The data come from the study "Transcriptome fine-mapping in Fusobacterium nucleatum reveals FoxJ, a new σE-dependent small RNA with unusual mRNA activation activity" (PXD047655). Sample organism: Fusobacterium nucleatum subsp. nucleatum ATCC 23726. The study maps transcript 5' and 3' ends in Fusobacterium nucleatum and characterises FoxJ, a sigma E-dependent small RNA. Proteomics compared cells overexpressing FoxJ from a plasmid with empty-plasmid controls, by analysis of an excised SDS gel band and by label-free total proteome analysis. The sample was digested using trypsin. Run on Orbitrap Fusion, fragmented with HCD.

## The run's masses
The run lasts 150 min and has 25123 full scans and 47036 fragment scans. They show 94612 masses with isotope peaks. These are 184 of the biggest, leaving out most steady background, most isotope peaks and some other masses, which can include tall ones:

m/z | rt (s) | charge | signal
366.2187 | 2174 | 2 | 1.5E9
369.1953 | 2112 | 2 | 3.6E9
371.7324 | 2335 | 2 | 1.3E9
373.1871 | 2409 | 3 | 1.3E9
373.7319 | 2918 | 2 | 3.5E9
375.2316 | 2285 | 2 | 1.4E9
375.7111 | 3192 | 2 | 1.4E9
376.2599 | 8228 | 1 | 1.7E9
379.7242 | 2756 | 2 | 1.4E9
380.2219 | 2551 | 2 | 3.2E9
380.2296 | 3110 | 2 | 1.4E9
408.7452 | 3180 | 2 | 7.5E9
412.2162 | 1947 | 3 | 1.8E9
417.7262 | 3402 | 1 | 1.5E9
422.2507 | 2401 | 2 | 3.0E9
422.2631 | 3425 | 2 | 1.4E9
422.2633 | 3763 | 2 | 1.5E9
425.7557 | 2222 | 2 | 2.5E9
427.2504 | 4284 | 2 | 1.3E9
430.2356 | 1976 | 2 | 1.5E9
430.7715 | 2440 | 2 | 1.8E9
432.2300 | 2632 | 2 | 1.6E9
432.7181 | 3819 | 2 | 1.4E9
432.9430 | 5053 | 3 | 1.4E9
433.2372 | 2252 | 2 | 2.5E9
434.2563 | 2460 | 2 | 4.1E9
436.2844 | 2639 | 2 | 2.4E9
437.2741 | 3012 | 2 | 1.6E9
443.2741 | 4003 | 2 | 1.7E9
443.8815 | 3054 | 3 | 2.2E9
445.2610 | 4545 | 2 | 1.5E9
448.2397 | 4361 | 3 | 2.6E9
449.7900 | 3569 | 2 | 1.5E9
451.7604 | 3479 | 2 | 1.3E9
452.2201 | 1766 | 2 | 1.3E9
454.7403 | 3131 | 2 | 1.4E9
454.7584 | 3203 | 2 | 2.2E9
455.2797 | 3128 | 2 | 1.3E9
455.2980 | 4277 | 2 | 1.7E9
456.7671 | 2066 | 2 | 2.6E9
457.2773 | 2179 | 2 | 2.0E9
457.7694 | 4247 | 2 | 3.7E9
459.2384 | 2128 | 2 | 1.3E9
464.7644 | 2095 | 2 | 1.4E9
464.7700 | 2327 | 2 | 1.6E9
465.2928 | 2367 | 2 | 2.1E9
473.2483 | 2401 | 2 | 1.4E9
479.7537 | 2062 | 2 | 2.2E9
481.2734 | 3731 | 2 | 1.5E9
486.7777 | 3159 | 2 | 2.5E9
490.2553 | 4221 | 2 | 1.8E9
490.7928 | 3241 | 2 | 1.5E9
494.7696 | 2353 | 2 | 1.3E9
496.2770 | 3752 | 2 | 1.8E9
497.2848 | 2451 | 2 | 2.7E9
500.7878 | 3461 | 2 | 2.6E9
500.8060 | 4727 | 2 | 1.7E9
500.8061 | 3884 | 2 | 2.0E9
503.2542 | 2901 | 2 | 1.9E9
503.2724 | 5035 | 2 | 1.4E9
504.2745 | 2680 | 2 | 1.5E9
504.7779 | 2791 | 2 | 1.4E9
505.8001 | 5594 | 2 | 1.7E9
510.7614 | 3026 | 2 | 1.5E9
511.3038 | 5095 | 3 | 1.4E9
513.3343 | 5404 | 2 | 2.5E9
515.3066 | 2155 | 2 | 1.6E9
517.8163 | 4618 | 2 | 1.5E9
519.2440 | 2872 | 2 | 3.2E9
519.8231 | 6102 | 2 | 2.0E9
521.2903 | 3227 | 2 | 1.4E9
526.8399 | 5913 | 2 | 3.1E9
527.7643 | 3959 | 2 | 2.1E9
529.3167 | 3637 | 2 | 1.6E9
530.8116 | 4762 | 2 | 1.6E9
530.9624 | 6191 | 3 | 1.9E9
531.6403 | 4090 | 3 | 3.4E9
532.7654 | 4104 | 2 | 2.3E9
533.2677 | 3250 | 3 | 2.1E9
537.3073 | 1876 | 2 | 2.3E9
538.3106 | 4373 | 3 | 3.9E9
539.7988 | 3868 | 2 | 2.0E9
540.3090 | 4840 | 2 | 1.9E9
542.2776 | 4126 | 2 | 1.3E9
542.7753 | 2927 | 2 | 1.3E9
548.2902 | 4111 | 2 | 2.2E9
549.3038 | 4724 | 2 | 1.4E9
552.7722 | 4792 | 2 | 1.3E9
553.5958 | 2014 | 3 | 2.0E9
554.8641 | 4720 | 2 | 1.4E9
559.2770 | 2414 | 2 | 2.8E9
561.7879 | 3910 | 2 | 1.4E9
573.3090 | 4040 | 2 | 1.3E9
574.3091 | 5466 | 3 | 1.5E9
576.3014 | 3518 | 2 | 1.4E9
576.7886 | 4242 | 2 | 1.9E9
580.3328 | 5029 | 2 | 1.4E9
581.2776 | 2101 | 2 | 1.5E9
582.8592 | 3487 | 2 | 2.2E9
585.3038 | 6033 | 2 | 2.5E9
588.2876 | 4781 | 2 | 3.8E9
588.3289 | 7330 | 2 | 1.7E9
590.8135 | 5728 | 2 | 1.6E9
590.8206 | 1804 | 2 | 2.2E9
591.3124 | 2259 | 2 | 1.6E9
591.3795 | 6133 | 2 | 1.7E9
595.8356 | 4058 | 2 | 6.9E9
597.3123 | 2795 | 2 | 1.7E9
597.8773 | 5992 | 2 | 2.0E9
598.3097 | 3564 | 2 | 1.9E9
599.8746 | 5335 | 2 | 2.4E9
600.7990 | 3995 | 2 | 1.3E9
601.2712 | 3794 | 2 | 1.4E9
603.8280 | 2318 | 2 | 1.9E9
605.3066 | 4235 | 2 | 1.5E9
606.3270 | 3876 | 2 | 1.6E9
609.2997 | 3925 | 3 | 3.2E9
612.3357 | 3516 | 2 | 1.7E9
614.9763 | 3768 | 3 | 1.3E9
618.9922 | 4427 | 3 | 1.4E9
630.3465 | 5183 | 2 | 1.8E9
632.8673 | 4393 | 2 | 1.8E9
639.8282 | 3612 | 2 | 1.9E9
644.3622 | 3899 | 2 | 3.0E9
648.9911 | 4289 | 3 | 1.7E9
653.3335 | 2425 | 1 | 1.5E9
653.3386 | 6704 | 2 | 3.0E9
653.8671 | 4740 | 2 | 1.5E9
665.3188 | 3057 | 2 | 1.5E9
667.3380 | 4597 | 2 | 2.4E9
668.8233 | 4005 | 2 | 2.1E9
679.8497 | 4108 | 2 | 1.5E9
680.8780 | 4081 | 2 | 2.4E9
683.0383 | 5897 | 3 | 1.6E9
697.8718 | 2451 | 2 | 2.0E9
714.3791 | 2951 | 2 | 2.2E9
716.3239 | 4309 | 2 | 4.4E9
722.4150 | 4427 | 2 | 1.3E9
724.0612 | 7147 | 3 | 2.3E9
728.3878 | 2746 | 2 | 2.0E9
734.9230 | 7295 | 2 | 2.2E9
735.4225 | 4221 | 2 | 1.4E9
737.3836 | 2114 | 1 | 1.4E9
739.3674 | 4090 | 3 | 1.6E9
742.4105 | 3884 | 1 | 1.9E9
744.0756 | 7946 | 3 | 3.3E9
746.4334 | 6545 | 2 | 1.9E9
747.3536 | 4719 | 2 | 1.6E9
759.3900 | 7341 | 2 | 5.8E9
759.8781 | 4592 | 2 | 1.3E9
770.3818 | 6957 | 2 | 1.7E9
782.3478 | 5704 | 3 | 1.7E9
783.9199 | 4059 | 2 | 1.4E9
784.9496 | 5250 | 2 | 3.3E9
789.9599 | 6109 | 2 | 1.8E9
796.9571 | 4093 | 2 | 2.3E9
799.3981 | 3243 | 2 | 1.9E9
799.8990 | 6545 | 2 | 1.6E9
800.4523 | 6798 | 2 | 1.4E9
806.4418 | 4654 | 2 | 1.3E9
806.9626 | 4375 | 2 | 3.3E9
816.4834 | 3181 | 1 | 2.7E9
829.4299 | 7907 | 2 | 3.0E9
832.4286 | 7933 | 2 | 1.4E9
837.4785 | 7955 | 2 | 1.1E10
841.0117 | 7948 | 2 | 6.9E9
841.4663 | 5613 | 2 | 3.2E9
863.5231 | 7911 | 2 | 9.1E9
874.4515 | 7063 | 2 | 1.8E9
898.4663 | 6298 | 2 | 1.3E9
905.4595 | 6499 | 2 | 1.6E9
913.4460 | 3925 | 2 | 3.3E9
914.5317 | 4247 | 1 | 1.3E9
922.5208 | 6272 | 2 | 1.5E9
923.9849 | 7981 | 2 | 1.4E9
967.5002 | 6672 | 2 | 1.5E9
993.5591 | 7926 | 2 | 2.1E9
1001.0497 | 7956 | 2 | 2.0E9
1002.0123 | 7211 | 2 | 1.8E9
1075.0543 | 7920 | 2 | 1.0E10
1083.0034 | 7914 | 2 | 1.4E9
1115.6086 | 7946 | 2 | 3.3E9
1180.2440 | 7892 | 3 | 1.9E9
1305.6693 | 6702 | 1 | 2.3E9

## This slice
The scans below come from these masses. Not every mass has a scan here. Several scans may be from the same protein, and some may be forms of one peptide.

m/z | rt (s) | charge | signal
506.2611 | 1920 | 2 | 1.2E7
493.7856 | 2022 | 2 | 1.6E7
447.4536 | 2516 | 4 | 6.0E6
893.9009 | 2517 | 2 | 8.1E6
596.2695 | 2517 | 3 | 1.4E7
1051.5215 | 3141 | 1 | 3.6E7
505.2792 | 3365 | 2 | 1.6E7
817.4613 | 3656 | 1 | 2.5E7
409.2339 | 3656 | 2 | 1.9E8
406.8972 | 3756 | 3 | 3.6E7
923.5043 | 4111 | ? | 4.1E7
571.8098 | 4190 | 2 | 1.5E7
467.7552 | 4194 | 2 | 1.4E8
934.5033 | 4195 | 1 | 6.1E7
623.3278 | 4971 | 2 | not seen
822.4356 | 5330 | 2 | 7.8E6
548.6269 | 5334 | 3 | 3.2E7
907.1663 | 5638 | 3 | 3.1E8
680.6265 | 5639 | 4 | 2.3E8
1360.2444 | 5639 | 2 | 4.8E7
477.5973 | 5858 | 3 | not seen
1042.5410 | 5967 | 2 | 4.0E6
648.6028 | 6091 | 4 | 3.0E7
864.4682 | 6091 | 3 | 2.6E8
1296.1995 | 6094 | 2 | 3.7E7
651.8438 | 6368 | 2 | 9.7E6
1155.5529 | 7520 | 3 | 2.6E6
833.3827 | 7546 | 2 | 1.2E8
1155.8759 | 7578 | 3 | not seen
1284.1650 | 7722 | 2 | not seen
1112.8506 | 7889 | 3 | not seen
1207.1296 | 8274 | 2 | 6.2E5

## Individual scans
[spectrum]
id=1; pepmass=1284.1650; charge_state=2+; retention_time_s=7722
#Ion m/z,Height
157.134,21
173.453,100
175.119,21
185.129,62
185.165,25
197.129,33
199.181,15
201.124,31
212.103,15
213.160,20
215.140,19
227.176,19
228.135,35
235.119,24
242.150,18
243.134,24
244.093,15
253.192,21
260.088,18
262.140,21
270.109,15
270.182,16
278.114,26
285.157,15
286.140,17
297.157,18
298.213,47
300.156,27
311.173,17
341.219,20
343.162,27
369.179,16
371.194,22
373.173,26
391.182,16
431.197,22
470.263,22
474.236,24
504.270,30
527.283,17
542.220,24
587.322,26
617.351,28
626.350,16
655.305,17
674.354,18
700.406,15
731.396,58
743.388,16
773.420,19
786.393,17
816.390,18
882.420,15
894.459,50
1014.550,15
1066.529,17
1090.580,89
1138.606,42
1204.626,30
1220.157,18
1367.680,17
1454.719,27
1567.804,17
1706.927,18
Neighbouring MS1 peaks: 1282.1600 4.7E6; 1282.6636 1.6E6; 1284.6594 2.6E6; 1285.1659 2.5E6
Marked peaks: 1090.580 y9, 185.129 b2, 731.396 y6, 894.459 y7, 298.213 b3, 504.270 y4, 1204.626 y10, 617.351 y5, 1454.719 y12, 373.173 y3-H2O, 587.322 internal-PVYNL, 474.236 internal-YNPV, 470.263 internal-NLLE, 262.140 y2, 157.134 a2, 341.219 internal-NLL, 242.150 internal-GAL, 311.173 internal-NPV, 1367.680 y11, 286.140 internal-VGE, 1567.804 y13, 391.182 y3, 270.182 internal-IVG, 700.406 internal-PVYNLL
Call: LAIVGETGMGALSYNPVYNLLEDK
Estimated probability: 90%

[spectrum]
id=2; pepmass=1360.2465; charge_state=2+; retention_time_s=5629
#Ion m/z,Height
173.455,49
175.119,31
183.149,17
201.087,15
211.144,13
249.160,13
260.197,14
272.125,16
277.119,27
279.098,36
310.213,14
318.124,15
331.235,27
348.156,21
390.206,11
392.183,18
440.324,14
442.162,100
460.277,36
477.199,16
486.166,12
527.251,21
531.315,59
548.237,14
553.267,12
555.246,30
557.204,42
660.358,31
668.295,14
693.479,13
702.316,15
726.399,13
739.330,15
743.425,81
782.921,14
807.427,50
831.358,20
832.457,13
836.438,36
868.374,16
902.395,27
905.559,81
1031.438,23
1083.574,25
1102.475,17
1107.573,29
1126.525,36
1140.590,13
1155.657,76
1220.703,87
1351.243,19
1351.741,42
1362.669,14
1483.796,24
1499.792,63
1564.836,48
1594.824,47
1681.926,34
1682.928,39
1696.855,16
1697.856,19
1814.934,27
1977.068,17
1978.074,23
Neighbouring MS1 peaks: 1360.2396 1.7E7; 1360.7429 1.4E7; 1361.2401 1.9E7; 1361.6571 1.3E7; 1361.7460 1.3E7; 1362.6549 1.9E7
Marked peaks: 1220.703 b11, 743.425 y6, 905.559 b8, 1155.657 y10, 1499.792 y14, 1564.836 b15, 1351.741 precursor-NH3²⁺, 175.119 y1, 1814.934 y17, 1978.074 b19+i, 1351.243 precursor-H2O²⁺, 1977.068 b19, 318.124 y2-NH3, 440.324 b4, 782.921 b15²⁺, 310.213 internal-IVP, 211.144 b2-NH3, 693.479 b6, 726.399 y6-NH3, 1140.590 y21²⁺, 832.457 b16²⁺
Call: KVIVPRPDISDSAADVLAEPIVVC[Carbamidomethyl]R
Estimated probability: 90%

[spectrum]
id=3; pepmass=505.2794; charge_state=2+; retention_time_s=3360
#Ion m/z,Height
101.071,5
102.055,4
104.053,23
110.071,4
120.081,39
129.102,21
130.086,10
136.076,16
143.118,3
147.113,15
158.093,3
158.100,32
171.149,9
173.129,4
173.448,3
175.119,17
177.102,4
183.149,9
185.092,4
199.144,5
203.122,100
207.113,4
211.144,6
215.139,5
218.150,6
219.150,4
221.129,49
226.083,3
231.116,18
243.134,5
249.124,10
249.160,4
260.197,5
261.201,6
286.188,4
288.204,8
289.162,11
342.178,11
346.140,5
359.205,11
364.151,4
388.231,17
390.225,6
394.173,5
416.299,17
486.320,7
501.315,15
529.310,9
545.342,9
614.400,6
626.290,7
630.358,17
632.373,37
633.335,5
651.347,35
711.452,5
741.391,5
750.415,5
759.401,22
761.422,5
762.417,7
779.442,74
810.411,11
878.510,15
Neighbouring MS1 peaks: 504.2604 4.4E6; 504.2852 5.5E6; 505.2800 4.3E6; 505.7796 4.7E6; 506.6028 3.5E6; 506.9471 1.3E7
Marked peaks: 203.122 a2, 779.442 y6, 120.081 immonium F, 632.373 y5, 104.053 immonium M, 129.102 y1-H2O, 231.116 b2, 416.299 y3, 147.113 y1, 878.510 y7, 130.086 y1-NH3, 545.342 y4, 762.417 y6-NH3, 390.225 y6²⁺, 215.139 internal-EL-CO, 243.134 internal-EL, 346.140 internal-FSE-H2O, 102.055 immonium E, 286.188 y2-NH3, 364.151 internal-FSE
Call: MVFSELRK
Estimated probability: 99%

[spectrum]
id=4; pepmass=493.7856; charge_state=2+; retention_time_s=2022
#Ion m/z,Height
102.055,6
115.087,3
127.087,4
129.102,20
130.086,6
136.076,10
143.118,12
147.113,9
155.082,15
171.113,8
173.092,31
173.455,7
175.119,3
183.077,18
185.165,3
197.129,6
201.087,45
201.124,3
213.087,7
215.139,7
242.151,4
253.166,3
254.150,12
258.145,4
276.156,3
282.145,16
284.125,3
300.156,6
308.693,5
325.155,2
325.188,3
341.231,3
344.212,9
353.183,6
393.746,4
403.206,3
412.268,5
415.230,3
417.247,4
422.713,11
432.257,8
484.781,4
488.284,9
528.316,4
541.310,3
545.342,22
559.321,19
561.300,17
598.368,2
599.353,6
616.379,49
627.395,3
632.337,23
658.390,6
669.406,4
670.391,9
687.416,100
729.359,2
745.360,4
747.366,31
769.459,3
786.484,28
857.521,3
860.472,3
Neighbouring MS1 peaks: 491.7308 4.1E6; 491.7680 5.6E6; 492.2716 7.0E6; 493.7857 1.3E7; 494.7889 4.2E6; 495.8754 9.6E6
Marked peaks: 687.416 y6, 616.379 y5, 201.087 b2, 173.092 a2, 786.484 y7, 545.342 y4, 129.102 y1-H2O, 183.077 b2-H2O, 282.145 b3-H2O, 143.118 internal-AV-CO, 344.212 y6²⁺, 670.391 y6-NH3, 147.113 y1, 432.257 y3, 171.113 internal-AV, 300.156 b3, 599.353 y5-NH3, 353.183 b4-H2O, 102.055 a1, 130.086 y1-NH3, 308.693 y5²⁺, 412.268 internal-AALR, 393.746 y7²⁺, 528.316 y4-NH3, 669.406 y6-H2O, 242.151 internal-AVA, 258.145 y2-H2O, 484.781 precursor-H2O²⁺, 415.230 y3-NH3, 769.459 y7-NH3, 857.521 y8, 276.156 y2, 341.231 internal-ALR, 598.368 y5-H2O
Call: EAVAALREK
Estimated probability: 99%

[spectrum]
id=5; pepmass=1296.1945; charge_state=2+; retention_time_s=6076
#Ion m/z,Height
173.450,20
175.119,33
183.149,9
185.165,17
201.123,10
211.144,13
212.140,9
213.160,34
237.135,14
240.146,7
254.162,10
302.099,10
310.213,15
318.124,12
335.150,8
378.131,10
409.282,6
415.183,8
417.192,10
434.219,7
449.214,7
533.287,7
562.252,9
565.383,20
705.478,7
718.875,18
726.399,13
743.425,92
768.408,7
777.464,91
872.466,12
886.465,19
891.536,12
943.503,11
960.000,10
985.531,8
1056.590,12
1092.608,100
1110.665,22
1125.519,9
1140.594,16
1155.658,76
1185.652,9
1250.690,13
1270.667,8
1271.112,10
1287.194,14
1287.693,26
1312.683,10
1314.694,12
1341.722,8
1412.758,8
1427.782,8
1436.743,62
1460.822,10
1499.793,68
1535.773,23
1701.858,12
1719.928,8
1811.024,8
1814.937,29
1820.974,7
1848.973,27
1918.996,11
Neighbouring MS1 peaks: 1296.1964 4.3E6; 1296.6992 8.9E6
Relative to scan 2, the neutral mass is about 128.10 Da lighter. The peaks in common include that scan's y1, y6, y10, y14, y17 and y21²⁺. Moved by the same mass, divided by the ion's charge: scan 2's b6 to 565.383 (b5 here), b8 to 777.464 (b7 here), b11 to 1092.608 (b10 here), b15 to 1436.743 (b14 here), b15²⁺ to 718.875 (b14²⁺ here).
Marked peaks: 1092.608 b10, 743.425 y6, 777.464 b7, 1155.658 y10, 1499.793 y14, 1436.743 b14, 213.160 b2, 175.119 y1, 1814.937 y17, 1848.973 b18, 1287.693 precursor-NH3²⁺, 565.383 b5, 718.875 b14²⁺, 185.165 a2, 1140.594 y21²⁺, 310.213 internal-IVP, 1287.194 precursor-H2O²⁺, 211.144 internal-PI, 726.399 y6-NH3, 318.124 y2-NH3, 872.466 y7, 1056.590 y9, 1701.858 y16, 943.503 y8, 254.162 internal-PR, 417.192 y3-NH3, 201.123 internal-IS, 183.149 internal-PI-CO, 1341.722 y12, 335.150 y2, 1719.928 b17, 1412.758 y13, 533.287 y4, 1820.974 a18, 434.219 y3, 768.408 b15²⁺, 409.282 b4
Call: VIVPRPDISDSAADVLAEPIVVC[Carbamidomethyl]R
Estimated probability: 99%

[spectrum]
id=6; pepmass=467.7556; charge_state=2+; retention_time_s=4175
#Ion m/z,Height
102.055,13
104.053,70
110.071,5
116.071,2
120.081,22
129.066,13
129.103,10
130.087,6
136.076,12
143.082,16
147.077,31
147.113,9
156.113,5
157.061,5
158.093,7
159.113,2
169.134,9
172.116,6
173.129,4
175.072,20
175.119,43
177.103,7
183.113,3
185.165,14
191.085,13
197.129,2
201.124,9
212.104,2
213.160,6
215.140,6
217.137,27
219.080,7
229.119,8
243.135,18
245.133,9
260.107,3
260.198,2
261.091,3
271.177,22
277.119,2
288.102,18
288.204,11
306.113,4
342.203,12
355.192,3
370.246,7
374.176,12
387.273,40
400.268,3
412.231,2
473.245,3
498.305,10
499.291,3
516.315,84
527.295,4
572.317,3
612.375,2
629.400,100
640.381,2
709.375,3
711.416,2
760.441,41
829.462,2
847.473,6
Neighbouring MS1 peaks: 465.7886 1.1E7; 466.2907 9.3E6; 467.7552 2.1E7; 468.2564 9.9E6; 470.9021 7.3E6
Marked peaks: 629.400 y5, 516.315 y4, 104.053 immonium M, 175.119 y1, 760.441 y6, 387.273 y3, 147.077 a2, 217.137 internal-ML-CO, 271.177 y2-NH3, 175.072 b2, 243.135 internal-LE, 288.102 b3-H2O, 185.165 internal-VI-CO, 191.085 internal-SM-CO, 102.055 immonium E, 374.176 internal-MLE, 342.203 internal-LEV, 288.204 y2, 498.305 y4-H2O, 245.133 internal-ML, 201.124 internal-EV-CO, 229.119 internal-EV, 370.246 y3-NH3, 219.080 internal-SM, 158.093 y1-NH3, 847.473 y7, 215.140 internal-LE-CO, 213.160 internal-VI, 157.061 b2-H2O, 306.113 b3, 499.291 y4-NH3, 473.245 internal-MLEV, 612.375 y5-NH3, 829.462 y7-H2O
Call: SSMLEVIR
Estimated probability: 99%

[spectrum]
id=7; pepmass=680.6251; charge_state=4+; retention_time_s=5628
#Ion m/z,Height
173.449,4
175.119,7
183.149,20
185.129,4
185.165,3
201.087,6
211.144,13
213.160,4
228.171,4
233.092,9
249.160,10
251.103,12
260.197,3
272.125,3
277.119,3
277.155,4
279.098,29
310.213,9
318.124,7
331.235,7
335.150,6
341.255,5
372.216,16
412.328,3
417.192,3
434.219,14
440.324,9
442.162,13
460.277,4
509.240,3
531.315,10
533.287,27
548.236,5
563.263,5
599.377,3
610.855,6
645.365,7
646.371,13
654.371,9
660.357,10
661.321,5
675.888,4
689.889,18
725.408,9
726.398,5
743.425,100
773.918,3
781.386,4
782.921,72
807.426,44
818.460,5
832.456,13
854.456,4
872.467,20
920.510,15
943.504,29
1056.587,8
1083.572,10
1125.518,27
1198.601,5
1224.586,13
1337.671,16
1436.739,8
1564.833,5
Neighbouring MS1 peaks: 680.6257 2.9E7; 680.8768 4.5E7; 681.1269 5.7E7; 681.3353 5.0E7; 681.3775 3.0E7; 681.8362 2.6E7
Same neutral mass as scan 2, at another charge and at about the same time. The peaks in common include that scan's b4, b15, b15²⁺, b16²⁺, y1 and y6.
Marked peaks: 743.425 y6, 782.921 b15²⁺, 943.504 y8, 533.287 y4, 872.467 y7, 689.889 b13²⁺, 372.216 y6²⁺, 434.219 y3, 832.456 b16²⁺, 646.371 y5, 211.144 b2-NH3, 440.324 b4, 654.371 b12²⁺, 725.408 b14²⁺, 310.213 internal-IVP, 1056.587 y9, 175.119 y1, 318.124 y2-NH3, 645.365 b12-H2O²⁺, 201.087 internal-AE, 610.855 b11²⁺, 335.150 y2, 726.398 y6-NH3, 1564.833 b15, 341.255 b3, 228.171 b2, 213.160 internal-VI, 185.129 internal-LA, 854.456 y7-H2O, 412.328 a4, 773.918 b15-H2O²⁺, 185.165 internal-VI-CO, 417.192 y3-NH3
Call: KVIVPRPDISDSAADVLAEPIVVC[Carbamidomethyl]R
Estimated probability: 99%
Probable second peptide in the scan: YDYIFEAEALK, charge 2, m/z 681.34; its peaks: 260.197 y2, 279.098 b2, 331.235 y3, 442.162 b3, 460.277 y4, 531.315 y5, 660.357 y6, 807.426 y7, 920.510 y8, 1083.572 y9, 1198.601 y10

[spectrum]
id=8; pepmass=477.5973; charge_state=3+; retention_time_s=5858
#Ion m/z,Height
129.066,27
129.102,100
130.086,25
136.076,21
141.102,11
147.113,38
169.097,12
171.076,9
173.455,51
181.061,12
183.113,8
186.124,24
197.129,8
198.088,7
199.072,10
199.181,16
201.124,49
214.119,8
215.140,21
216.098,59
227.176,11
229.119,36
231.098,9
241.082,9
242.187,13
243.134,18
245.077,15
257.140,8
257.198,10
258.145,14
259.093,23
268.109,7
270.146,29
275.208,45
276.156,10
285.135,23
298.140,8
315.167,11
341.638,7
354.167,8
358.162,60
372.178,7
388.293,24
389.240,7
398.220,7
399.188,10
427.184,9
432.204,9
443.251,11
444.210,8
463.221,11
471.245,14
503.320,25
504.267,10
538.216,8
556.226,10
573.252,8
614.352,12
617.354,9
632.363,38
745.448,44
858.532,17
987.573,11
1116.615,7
Marked peaks: 129.102 y1-H2O, 358.162 internal-VEE, 216.098 b2, 275.208 y2, 745.448 y6, 632.363 y5, 147.113 y1, 503.320 y4, 130.086 y1-NH3, 388.293 y3, 858.532 y7, 471.245 internal-VEEI, 614.352 y5-H2O, 315.167 b3, 987.573 y8, 556.226 b5-NH3, 257.198 y2-H2O, 199.072 b2-NH3, 427.184 b4-NH3, 444.210 b4, 573.252 b5, 354.167 internal-EEI-H2O, 298.140 b3-NH3, 198.088 b2-H2O, 372.178 internal-EEI, 1116.615 y9
Call: TNVEEILEDIKK
Estimated probability: 99%

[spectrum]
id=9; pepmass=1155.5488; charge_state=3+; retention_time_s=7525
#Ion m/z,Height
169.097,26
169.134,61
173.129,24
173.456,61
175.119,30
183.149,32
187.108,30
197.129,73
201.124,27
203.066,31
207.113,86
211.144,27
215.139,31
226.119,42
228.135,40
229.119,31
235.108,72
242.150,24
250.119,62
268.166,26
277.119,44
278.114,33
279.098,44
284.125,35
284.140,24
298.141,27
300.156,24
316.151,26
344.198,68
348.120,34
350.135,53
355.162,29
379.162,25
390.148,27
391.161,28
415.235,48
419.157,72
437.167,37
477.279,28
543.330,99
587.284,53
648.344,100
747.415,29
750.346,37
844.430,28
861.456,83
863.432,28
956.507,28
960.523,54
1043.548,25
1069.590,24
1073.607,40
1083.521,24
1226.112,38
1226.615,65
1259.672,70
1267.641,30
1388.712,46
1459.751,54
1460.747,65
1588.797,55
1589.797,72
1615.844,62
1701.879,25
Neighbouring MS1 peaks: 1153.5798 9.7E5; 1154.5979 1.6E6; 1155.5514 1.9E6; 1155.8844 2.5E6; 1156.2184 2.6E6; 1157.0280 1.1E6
Marked peaks: 648.344 y6, 207.113 a2, 861.456 y8, 1589.797 y15+i, 235.108 b2, 419.157 b4-H2O, 1259.672 y12, 344.198 internal-PVF, 1460.747 y14+i, 1226.615 y23²⁺+i, 1588.797 y15, 960.523 y9, 1459.751 y14, 350.135 b3, 587.284 internal-PVFAGD, 415.235 internal-APVF, 1388.712 y13, 1073.607 y10, 1226.112 y23²⁺, 437.167 b4, 747.415 y7, 477.279 y4, 391.161 internal-FAGD, 844.430 y8-NH3, 298.141 internal-SVE-H2O, 316.151 internal-SVE, 268.166 internal-APV, 1701.879 y16, 300.156 internal-GEI
Call: AYDSVEFMAPVFAGDYIEAEGEIVNVGNSSRK
Estimated probability: 90%

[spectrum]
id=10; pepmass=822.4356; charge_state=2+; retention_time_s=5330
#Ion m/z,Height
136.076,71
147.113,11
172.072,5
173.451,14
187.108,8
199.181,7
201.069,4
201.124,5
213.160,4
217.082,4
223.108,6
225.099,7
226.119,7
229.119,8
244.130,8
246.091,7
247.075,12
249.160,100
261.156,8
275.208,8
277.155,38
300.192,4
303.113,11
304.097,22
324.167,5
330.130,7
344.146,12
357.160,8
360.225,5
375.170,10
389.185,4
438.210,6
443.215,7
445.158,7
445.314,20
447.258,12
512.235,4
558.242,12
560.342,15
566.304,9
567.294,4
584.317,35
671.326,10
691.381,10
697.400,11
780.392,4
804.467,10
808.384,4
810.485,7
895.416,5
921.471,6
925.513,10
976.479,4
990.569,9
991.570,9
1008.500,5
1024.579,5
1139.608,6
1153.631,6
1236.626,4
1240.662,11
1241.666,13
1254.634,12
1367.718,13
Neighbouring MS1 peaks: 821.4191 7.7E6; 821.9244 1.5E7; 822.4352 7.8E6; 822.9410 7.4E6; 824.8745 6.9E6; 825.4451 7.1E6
Marked peaks: 249.160 a2, 136.076 immonium Y, 277.155 b2, 584.317 y5, 1367.718 y12, 1254.634 y11, 447.258 y4, 344.146 internal-IDD, 147.113 y1, 697.400 y6, 925.513 y8, 566.304 y5-H2O, 244.130 y2-NH3, 187.108 internal-SV, 261.156 y2, 229.119 internal-ID, 810.485 y7, 443.215 internal-IDDV, 445.158 internal-DDVD, 330.130 internal-DDV, 225.099 internal-HS, 1139.608 y10, 438.210 internal-HSVN, 1024.579 y9, 201.124 internal-ID-CO, 360.225 y3, 324.167 internal-HSV, 567.294 y5-NH3, 1236.626 y11-H2O
Call: YIIDDVDLIHSVNK
Estimated probability: 99%

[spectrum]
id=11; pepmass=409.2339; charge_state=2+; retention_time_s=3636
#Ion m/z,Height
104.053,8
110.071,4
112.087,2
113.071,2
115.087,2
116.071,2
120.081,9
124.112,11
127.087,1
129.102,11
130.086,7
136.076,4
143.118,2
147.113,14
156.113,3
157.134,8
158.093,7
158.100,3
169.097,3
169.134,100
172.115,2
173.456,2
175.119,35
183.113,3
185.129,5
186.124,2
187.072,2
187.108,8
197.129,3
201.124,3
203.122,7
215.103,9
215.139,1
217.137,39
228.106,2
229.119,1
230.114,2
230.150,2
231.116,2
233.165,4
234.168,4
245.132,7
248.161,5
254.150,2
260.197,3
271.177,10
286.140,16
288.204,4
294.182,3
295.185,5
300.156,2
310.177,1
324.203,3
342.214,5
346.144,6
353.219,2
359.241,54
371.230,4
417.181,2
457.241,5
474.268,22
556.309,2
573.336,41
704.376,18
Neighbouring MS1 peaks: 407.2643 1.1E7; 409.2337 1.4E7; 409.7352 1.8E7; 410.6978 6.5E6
Marked peaks: 359.241 y3, 573.336 y5, 217.137 a2, 175.119 y1, 474.268 y4, 704.376 y6, 286.140 internal-VDA, 271.177 y2-NH3, 215.103 internal-VD, 104.053 immonium M, 187.108 internal-VD-CO, 157.134 internal-AI-CO, 158.093 y1-NH3, 203.122 internal-MV-CO, 245.132 b2, 346.144 internal-MVD, 342.214 y3-NH3, 457.241 y4-NH3, 185.129 internal-AI, 288.204 y2, 187.072 internal-DA, 300.156 internal-DAI, 417.181 internal-MVDA, 231.116 internal-MV, 112.087 immonium R-NH3, 556.309 y5-NH3
Call: LMVDAIR
Estimated probability: 99%

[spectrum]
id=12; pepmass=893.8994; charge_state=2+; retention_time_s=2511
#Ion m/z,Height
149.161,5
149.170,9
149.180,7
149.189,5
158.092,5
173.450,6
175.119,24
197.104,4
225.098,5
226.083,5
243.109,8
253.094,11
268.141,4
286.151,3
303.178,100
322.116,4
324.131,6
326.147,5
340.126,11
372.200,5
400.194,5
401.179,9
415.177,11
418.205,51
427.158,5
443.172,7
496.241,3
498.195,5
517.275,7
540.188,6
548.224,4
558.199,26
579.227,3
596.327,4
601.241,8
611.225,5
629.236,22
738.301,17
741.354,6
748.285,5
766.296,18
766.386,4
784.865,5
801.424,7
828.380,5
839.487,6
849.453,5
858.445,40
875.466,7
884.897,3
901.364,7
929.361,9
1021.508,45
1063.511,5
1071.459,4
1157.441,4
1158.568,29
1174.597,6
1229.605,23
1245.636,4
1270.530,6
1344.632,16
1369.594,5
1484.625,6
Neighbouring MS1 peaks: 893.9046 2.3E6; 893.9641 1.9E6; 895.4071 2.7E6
Marked peaks: 303.178 y3, 418.205 y4, 1021.508 y10, 858.445 y9, 1158.568 y11, 558.199 b5, 175.119 y1, 1229.605 y12, 629.236 b6, 766.296 b7, 738.301 a7, 1344.632 y13, 253.094 internal-HD, 415.177 a4, 340.126 internal-SHD, 401.179 y4-NH3, 929.361 b8, 601.241 a6, 443.172 b4, 517.275 y5, 801.424 y8, 901.364 a8, 324.131 internal-HDA, 1270.530 b12, 540.188 b5-H2O, 741.354 y14²⁺, 1484.625 b14, 427.158 internal-SSHD, 828.380 y16²⁺, 1369.594 b13, 158.092 y1-NH3, 400.194 y4-H2O, 225.098 internal-SH, 784.865 y15²⁺, 611.225 b6-H2O, 748.285 b7-H2O, 322.116 internal-SHD-H2O, 1157.441 b11, 197.104 internal-SH-CO, 884.897 precursor-H2O²⁺, 579.227 b11²⁺, 286.151 y3-NH3
Call: MSSHDAHYGGNLVDGAR
Estimated probability: 99%

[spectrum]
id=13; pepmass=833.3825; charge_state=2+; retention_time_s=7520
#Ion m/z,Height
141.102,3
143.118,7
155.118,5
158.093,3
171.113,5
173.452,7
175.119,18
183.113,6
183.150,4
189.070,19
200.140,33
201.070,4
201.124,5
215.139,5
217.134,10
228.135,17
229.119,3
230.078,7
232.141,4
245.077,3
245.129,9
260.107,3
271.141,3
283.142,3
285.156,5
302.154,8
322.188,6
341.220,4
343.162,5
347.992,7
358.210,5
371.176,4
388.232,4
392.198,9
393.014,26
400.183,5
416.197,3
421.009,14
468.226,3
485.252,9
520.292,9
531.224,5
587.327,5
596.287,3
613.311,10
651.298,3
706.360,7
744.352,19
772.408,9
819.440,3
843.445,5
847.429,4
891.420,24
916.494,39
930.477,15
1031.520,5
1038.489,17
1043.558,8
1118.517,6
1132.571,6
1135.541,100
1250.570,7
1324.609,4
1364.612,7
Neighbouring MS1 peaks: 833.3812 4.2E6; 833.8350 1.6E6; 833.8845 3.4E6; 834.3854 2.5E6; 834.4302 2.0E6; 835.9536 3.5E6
Marked peaks: 1135.541 y8, 200.140 internal-LN-CO, 891.420 y6, 189.070 b2, 744.352 y5, 175.119 y1, 1038.489 y7, 228.135 internal-LN, 613.311 y4, 217.134 internal-PF-CO, 245.129 internal-PF, 485.252 y3, 392.198 internal-PFF, 302.154 b3, 1250.570 y9, 230.078 internal-ND, 143.118 internal-GL-CO, 1364.612 y10, 322.188 y2, 1118.517 y8-NH3, 343.162 internal-LND, 400.183 internal-GLND, 285.156 internal-GLN, 171.113 internal-GL, 531.224 b5, 468.226 y3-NH3, 416.197 b4, 158.093 y1-NH3, 651.298 internal-PFFMQ, 260.107 internal-MQ, 596.287 y4-NH3
Call: MGLNDPFFMQYFR
Estimated probability: 99%

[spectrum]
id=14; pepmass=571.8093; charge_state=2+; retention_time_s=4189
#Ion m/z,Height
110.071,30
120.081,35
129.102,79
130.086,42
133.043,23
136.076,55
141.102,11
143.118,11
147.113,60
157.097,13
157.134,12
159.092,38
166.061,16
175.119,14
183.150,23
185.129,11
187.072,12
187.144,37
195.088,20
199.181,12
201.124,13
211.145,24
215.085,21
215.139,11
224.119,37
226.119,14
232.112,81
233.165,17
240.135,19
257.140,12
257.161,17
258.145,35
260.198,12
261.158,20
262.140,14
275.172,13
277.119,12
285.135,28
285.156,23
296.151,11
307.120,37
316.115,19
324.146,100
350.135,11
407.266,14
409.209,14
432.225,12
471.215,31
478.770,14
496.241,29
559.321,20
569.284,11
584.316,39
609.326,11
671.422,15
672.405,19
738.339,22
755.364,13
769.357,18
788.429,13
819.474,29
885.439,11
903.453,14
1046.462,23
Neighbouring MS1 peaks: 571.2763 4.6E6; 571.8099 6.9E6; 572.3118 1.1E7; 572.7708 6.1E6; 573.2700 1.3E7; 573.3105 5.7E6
Marked peaks: 324.146 b2, 129.102 y1-H2O, 147.113 y1, 130.086 y1-NH3, 159.092 immonium W, 120.081 immonium F, 258.145 y2-NH3, 471.215 b3, 110.071 immonium H, 819.474 y7, 285.156 internal-IGN, 738.339 b6-NH3, 559.321 y5, 672.405 y6, 257.161 y2-H2O, 478.770 y8²⁺, 755.364 b6, 275.172 y2, 432.225 internal-FIGN, 296.151 a2
Call: WHFIGNLQK
Estimated probability: 99%

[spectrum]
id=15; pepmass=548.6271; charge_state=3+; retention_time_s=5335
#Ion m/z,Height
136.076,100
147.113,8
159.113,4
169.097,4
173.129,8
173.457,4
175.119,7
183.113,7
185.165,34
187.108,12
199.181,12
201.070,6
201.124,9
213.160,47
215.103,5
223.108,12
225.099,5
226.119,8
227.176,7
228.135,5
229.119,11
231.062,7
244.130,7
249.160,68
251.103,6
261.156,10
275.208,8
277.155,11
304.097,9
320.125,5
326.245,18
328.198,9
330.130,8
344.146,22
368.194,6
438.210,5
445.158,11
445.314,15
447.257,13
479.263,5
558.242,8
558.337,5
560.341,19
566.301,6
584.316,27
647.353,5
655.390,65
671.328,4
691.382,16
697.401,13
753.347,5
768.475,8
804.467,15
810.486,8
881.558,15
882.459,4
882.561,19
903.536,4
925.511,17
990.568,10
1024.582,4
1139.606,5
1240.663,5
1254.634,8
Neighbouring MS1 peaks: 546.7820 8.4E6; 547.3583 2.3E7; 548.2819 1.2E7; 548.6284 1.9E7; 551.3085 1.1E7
The same neutral mass as scan 10, in a different charge state and at about the same time. Shared peaks include scan 10's y4, y5, y6, y7, y8, y9, y10 and y11.
Marked peaks: 136.076 immonium Y, 249.160 a2, 584.316 y5, 344.146 internal-IDD, 925.511 y8, 447.257 y4, 697.401 y6, 277.155 b2, 445.158 internal-DDVD, 261.156 y2, 147.113 y1, 1254.634 y11, 810.486 y7, 330.130 internal-DDV, 244.130 y2-NH3, 566.301 y5-H2O, 1139.606 y10, 438.210 internal-HSVN, 479.263 internal-DLIH, 1024.582 y9
Call: YIIDDVDLIHSVNK
Estimated probability: 99%

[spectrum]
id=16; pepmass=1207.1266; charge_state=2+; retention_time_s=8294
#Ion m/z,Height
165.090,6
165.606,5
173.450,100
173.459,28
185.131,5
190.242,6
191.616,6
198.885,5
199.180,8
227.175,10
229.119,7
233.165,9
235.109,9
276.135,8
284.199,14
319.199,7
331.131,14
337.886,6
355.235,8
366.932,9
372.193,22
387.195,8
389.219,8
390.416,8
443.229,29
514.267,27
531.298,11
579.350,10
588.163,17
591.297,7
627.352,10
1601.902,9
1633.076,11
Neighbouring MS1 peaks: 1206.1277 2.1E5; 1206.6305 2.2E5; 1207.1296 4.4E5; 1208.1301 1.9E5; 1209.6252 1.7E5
Marked peaks: no ion series assigned
Call: unknown

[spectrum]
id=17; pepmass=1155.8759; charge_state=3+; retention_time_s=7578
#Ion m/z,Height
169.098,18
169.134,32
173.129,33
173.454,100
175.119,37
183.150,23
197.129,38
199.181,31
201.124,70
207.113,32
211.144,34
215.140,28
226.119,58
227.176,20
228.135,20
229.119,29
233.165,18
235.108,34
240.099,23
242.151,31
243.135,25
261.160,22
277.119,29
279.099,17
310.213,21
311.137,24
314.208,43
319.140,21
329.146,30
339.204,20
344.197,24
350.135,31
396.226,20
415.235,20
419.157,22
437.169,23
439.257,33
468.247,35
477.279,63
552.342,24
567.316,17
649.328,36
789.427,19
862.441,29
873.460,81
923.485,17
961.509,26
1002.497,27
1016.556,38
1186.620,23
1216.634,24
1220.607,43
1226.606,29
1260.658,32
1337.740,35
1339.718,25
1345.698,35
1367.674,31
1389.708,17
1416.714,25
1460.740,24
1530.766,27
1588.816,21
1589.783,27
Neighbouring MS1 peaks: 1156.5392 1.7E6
Against scan 9, this peptide measures about 0.98 Da heavier. Recurring here: that scan's b2, b3, b4 and y4. Moved by the same mass: that scan's y6 to 649.328, y8 to 862.441, y9 to 961.509, y12 to 1260.658, y13 to 1389.708.
Marked peaks: 477.279 y4, 649.328 y6, 235.108 b2, 1260.658 y12, 207.113 a2, 350.135 b3, 1226.606 y23²⁺, 862.441 y8, 1589.783 y15, 961.509 y9, 1460.740 y14, 344.197 internal-PVF, 437.169 b4, 1186.620 y11-NH3, 419.157 b4-H2O, 415.235 internal-APVF, 1389.708 y13
Call: AYDSVEFMAPVFAGDYIEAEGEIVNVGN[Deamidated]SSRK
Estimated probability: 90%

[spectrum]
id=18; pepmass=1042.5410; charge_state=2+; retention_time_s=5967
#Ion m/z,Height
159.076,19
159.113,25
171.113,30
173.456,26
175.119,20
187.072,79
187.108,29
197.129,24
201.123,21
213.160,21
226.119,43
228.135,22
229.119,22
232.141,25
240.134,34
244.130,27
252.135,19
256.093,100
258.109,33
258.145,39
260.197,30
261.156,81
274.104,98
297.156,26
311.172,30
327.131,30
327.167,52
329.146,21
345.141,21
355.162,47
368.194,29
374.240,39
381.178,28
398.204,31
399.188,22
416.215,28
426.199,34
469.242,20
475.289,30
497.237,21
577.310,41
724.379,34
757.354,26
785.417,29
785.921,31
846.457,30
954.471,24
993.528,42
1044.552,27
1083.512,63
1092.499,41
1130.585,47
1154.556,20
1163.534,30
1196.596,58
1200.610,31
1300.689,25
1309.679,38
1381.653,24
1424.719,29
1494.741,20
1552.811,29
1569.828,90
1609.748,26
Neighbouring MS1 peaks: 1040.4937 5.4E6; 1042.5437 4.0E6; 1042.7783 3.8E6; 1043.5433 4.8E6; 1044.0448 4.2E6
Marked peaks: 256.093 b3-H2O, 274.104 b3, 1569.828 y14, 261.156 y2, 187.072 b2, 327.167 internal-PTAG, 355.162 b4-H2O, 1130.585 y9, 993.528 y8, 577.310 internal-PTAGLH, 258.145 internal-SVA, 374.240 y3, 240.134 internal-AAP, 426.199 b5-H2O, 785.921 y14²⁺+i, 846.457 y7, 1552.811 y14-NH3, 785.417 y14²⁺, 244.130 y2-NH3, 1300.689 y11, 497.237 b6-H2O, 159.076 a2
Call: GESVAAPTAGLHFTEELLNK
Estimated probability: 90%

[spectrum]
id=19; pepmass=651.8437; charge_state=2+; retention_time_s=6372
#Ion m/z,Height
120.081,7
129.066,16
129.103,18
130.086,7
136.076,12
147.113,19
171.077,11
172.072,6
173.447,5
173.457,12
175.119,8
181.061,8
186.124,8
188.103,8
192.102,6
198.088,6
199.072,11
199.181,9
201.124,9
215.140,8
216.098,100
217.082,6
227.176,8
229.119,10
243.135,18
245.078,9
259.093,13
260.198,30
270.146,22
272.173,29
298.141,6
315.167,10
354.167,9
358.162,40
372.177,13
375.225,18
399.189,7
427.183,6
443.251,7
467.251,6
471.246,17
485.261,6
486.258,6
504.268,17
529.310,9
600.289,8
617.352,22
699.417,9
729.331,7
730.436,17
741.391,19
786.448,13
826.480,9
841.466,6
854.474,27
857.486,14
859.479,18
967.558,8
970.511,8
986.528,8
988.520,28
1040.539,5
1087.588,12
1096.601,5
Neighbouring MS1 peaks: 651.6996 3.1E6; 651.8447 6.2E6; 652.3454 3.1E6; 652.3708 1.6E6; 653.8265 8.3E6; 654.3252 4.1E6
Relative to scan 8, the neutral mass is about 128.10 Da lighter. The peaks in common include that scan's b2, b3 and y1. Shifted by that mass: scan 8's y3 to 260.198 (y2 here), y4 to 375.225 (y3 here), y5 to 504.268 (y4 here), y6 to 617.352 (y5 here), y7 to 730.436 (y6 here).
Marked peaks: 216.098 b2, 358.162 internal-VEE, 260.198 y2, 988.520 y8, 617.352 y5, 147.113 y1, 375.225 y3, 859.479 y7, 129.103 y1-H2O, 243.135 internal-EI, 730.436 y6, 471.246 internal-VEEI, 504.268 y4, 259.093 internal-EE, 372.177 internal-EEI, 1087.588 y9, 199.072 b2-NH3, 229.119 internal-VE, 315.167 b3, 201.124 internal-VE-CO, 199.181 internal-IL-CO, 245.078 internal-ED, 354.167 internal-EEI-H2O, 227.176 internal-IL, 215.140 internal-EI-CO, 188.103 a2, 970.511 y8-H2O, 130.086 y1-NH3, 298.141 b3-NH3, 485.261 internal-EEIL, 198.088 b2-H2O, 427.183 b4-NH3, 841.466 y7-H2O, 486.258 y4-H2O, 217.082 internal-ED-CO
Call: TNVEEILEDIK
Estimated probability: 99%
Probable second peptide in the scan: DADRIIGLLEASGIKEPR, charge 3, m/z 651.70; its peaks: 175.119 y1, 272.173 y2, 529.310 y4, 699.417 y6, 741.391 b7, 786.448 y7, 854.474 b8, 857.486 y8, 967.558 b9, 986.528 y9, 1096.601 b10

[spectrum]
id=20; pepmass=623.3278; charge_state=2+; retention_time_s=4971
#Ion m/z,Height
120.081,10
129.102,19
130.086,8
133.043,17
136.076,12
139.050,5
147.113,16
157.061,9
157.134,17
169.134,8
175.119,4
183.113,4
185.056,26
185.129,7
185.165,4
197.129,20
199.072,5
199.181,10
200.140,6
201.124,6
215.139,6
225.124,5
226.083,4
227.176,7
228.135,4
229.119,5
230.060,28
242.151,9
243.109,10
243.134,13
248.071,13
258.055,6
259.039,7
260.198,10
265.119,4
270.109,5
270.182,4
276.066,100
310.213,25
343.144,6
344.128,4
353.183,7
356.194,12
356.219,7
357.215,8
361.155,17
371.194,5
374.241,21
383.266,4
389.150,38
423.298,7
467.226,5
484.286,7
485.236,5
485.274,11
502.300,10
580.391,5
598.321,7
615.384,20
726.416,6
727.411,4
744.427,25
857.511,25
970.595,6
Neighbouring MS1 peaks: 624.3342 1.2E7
Marked peaks: 276.066 b2, 389.150 b3, 857.511 y7, 744.427 y6, 374.241 y3, 615.384 y5, 129.102 y1-H2O, 361.155 a3, 133.043 a1, 147.113 y1, 248.071 a2, 243.134 internal-IE, 356.194 internal-LQN, 485.274 y4-NH3, 199.181 internal-II-CO, 243.109 internal-QN, 502.300 y4, 260.198 y2, 242.151 internal-LQ, 357.215 y3-NH3, 130.086 y1-NH3, 484.286 y4-H2O, 356.219 internal-IIE, 353.183 internal-ELQ-H2O, 227.176 internal-II, 215.139 internal-IE-CO, 970.595 y8, 200.140 internal-NL-CO, 258.055 b2-H2O, 201.124 internal-DI-CO, 726.416 y6-H2O, 229.119 internal-DI, 485.236 internal-ELQN, 225.124 internal-IE-H2O, 371.194 internal-ELQ, 228.135 internal-NL
Call: C[Carbamidomethyl]DIIELQNLK
Estimated probability: 99%

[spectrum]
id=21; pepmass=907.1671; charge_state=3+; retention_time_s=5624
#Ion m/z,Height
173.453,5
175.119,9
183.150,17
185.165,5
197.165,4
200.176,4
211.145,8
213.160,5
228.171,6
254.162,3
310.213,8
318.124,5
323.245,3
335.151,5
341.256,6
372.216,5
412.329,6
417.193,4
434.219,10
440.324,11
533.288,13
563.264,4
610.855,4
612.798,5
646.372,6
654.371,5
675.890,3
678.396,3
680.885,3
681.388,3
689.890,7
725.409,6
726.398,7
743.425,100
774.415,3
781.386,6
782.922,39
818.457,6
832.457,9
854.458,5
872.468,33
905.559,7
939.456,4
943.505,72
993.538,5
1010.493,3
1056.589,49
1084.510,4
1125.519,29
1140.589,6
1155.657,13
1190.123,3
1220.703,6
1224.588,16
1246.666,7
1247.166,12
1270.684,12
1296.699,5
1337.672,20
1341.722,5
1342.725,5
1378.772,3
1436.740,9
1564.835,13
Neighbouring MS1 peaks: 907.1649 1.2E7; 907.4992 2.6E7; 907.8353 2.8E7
Same neutral mass as scan 2, in a different charge state and at about the same time. Shared peaks include that scan's b11, b15, b15²⁺, b16²⁺, y1, y6, y10 and y21²⁺.
Marked peaks: 743.425 y6, 943.505 y8, 1056.589 y9, 782.922 b15²⁺, 872.468 y7, 1564.835 b15, 533.288 y4, 1155.657 y10, 1270.684 y11, 1247.166 y23²⁺+i, 440.324 b4, 434.219 y3, 832.457 b16²⁺, 175.119 y1, 211.145 b2-NH3, 310.213 internal-IVP, 689.890 b13²⁺, 905.559 b8, 726.398 y6-NH3, 1246.666 y23²⁺, 341.256 b3, 646.372 y5, 1220.703 b11, 228.171 b2, 412.329 a4, 1140.589 y21²⁺, 725.409 b14²⁺, 854.458 y7-H2O, 318.124 y2-NH3, 372.216 y6²⁺, 1342.725 y12+i, 1341.722 y12, 335.151 y2, 185.165 internal-VI-CO, 213.160 internal-VI, 654.371 b12²⁺, 200.176 a2, 610.855 b11²⁺, 417.193 y3-NH3, 323.245 b3-H2O, 774.415 b15-NH3²⁺, 1378.772 b13, 254.162 internal-PR, 681.388 b13-H2O²⁺+i, 1190.123 y22²⁺, 680.885 b13-H2O²⁺
Call: KVIVPRPDISDSAADVLAEPIVVC[Carbamidomethyl]R
Estimated probability: 99%

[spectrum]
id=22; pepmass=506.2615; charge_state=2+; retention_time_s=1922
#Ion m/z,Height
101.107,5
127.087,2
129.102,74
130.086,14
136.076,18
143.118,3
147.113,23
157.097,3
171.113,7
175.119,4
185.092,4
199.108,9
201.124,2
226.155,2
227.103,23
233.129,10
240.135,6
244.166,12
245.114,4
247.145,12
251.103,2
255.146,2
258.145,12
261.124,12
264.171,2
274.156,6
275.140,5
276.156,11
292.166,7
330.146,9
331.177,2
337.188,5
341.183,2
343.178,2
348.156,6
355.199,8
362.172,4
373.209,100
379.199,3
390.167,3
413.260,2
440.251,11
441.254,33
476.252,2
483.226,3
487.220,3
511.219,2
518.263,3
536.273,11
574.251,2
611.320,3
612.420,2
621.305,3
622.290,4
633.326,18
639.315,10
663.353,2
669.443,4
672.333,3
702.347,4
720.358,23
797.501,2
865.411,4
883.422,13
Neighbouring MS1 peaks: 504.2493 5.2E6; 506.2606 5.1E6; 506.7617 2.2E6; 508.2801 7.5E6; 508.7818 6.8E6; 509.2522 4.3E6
Marked peaks: 373.209 y3, 129.102 y1-H2O, 147.113 y1, 720.358 y6, 227.103 internal-PE, 633.326 y5, 136.076 immonium Y, 130.086 y1-NH3, 883.422 y7, 258.145 y2-H2O, 261.124 internal-PY, 536.273 y4, 276.156 y2, 233.129 internal-PY-CO, 639.315 b5, 199.108 internal-PE-CO, 330.146 internal-YSP-H2O, 355.199 y3-H2O, 292.166 b2, 348.156 internal-YSP, 274.156 b2-H2O, 275.140 b2-NH3, 101.107 a1, 702.347 y6-H2O, 622.290 b5-NH3, 185.092 internal-SP, 362.172 b3-NH3, 865.411 b7, 487.220 internal-PYPE, 379.199 b3, 518.263 y4-H2O, 390.167 internal-YPE, 621.305 b5-H2O, 157.097 internal-SP-CO, 611.320 a5, 476.252 b4, 264.171 a2, 511.219 internal-YSPY, 251.103 internal-YS
Call: KYSPYPEK
Estimated probability: 99%

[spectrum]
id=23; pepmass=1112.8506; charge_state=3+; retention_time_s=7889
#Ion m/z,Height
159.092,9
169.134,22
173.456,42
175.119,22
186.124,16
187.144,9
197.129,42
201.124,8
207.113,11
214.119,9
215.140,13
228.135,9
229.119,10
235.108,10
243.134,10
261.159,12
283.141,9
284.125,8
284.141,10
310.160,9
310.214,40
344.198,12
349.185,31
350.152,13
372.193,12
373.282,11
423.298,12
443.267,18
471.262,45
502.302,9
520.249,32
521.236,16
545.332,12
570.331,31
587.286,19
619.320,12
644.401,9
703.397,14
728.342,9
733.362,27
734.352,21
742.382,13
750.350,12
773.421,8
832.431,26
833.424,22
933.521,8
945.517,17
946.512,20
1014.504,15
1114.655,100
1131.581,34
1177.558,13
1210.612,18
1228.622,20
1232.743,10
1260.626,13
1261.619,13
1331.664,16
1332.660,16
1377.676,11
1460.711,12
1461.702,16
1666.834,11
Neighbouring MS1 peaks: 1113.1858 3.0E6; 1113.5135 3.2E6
Marked peaks: 1131.581 y11, 520.249 y5, 349.185 y3, 733.362 y7, 832.431 y8, 175.119 y1, 587.286 internal-PVFAGD, 945.517 y9, 1461.702 y14+i, 1332.660 y13+i, 1331.664 y13, 1261.619 y12+i, 1260.626 y12, 619.320 y6, 344.198 internal-PVF, 1460.711 y14, 207.113 a2, 235.108 b2, 310.160 y6²⁺
Call: AYDSVEFM[Oxidation]APVFAGDFIEAEGEIVNVGNSSR
Estimated probability: 80%
Close rivals: AYDSVEFMAPVFAGDYIEAEGEIVNVGNSSR 10%
More than one peptide fits the precursor and some of the fragments.

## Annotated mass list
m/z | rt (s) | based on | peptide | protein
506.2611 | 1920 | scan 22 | KYSPYPEK | Pyridoxal phosphate homeostasis protein (D5RAH1)
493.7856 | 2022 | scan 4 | EAVAALREK | gsiC
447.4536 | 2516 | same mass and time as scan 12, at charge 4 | MSSHDAHYGGNLVDGAR | kal
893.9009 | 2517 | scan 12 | MSSHDAHYGGNLVDGAR | kal
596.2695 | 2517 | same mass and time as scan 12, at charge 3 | MSSHDAHYGGNLVDGAR | kal
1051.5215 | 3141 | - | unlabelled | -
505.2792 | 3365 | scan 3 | MVFSELRK | Pyridoxal phosphate homeostasis protein (D5RAH1)
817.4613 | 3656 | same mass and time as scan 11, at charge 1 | LMVDAIR | gsiC
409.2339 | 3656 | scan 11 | LMVDAIR | gsiC
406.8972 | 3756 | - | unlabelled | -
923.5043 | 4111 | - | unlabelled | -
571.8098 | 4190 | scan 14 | WHFIGNLQK | Pyridoxal phosphate homeostasis protein (D5RAH1)
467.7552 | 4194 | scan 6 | SSMLEVIR | gsiC
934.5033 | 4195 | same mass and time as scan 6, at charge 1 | SSMLEVIR | gsiC
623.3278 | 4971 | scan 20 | C[Carbamidomethyl]DIIELQNLK | Pyridoxal phosphate homeostasis protein (D5RAH1)
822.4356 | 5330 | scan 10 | YIIDDVDLIHSVNK | Pyridoxal phosphate homeostasis protein (D5RAH1)
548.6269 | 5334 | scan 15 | YIIDDVDLIHSVNK | Pyridoxal phosphate homeostasis protein (D5RAH1)
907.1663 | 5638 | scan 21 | KVIVPRPDISDSAADVLAEPIVVC[Carbamidomethyl]R | kal
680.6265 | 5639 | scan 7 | KVIVPRPDISDSAADVLAEPIVVC[Carbamidomethyl]R | kal
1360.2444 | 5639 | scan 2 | KVIVPRPDISDSAADVLAEPIVVC[Carbamidomethyl]R | kal
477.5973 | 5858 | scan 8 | TNVEEILEDIKK | Pyridoxal phosphate homeostasis protein (D5RAH1)
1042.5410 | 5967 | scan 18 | GESVAAPTAGLHFTEELLNK | queA
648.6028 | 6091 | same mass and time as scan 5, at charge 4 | VIVPRPDISDSAADVLAEPIVVC[Carbamidomethyl]R | kal
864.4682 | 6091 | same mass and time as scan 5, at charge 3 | VIVPRPDISDSAADVLAEPIVVC[Carbamidomethyl]R | kal
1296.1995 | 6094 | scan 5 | VIVPRPDISDSAADVLAEPIVVC[Carbamidomethyl]R | kal
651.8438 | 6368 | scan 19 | TNVEEILEDIK | Pyridoxal phosphate homeostasis protein (D5RAH1)
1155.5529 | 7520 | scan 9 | AYDSVEFMAPVFAGDYIEAEGEIVNVGNSSRK | kal
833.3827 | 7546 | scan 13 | MGLNDPFFMQYFR | gsiC
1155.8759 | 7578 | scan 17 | AYDSVEFMAPVFAGDYIEAEGEIVNVGN[Deamidated]SSRK | kal
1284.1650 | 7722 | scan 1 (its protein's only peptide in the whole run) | LAIVGETGMGALSYNPVYNLLEDK | HipA domain protein (D5RDG5) (rests on one peptide)
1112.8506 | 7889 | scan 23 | AYDSVEFM[Oxidation]APVFAGDFIEAEGEIVNVGNSSR (uncertain) | -
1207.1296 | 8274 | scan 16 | unlabelled | -

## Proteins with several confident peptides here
- Scans 2, 5, 7, 9, 12, 17 and 21: 4 peptides of 3-aminobutyryl-CoA ammonia lyase (kal, Q8RHX1). These scans cover residues 9-25, 50-81 and 88-112 of its 128 residues.
- Scans 3, 8, 10, 14, 15, 19, 20 and 22: 7 peptides of Pyridoxal phosphate homeostasis protein (HMPREF0397_0206, D5RAH1). These scans cover residues 5-23, 73-81, 86-99, 141-150 and 172-179 of its 223 residues.
- Scans 4, 6, 11 and 13: 4 peptides of ABC transporter, permease protein (gsiC, D5RBV2). These scans cover residues 46-67, 194-201 and 261-267 of its 308 residues.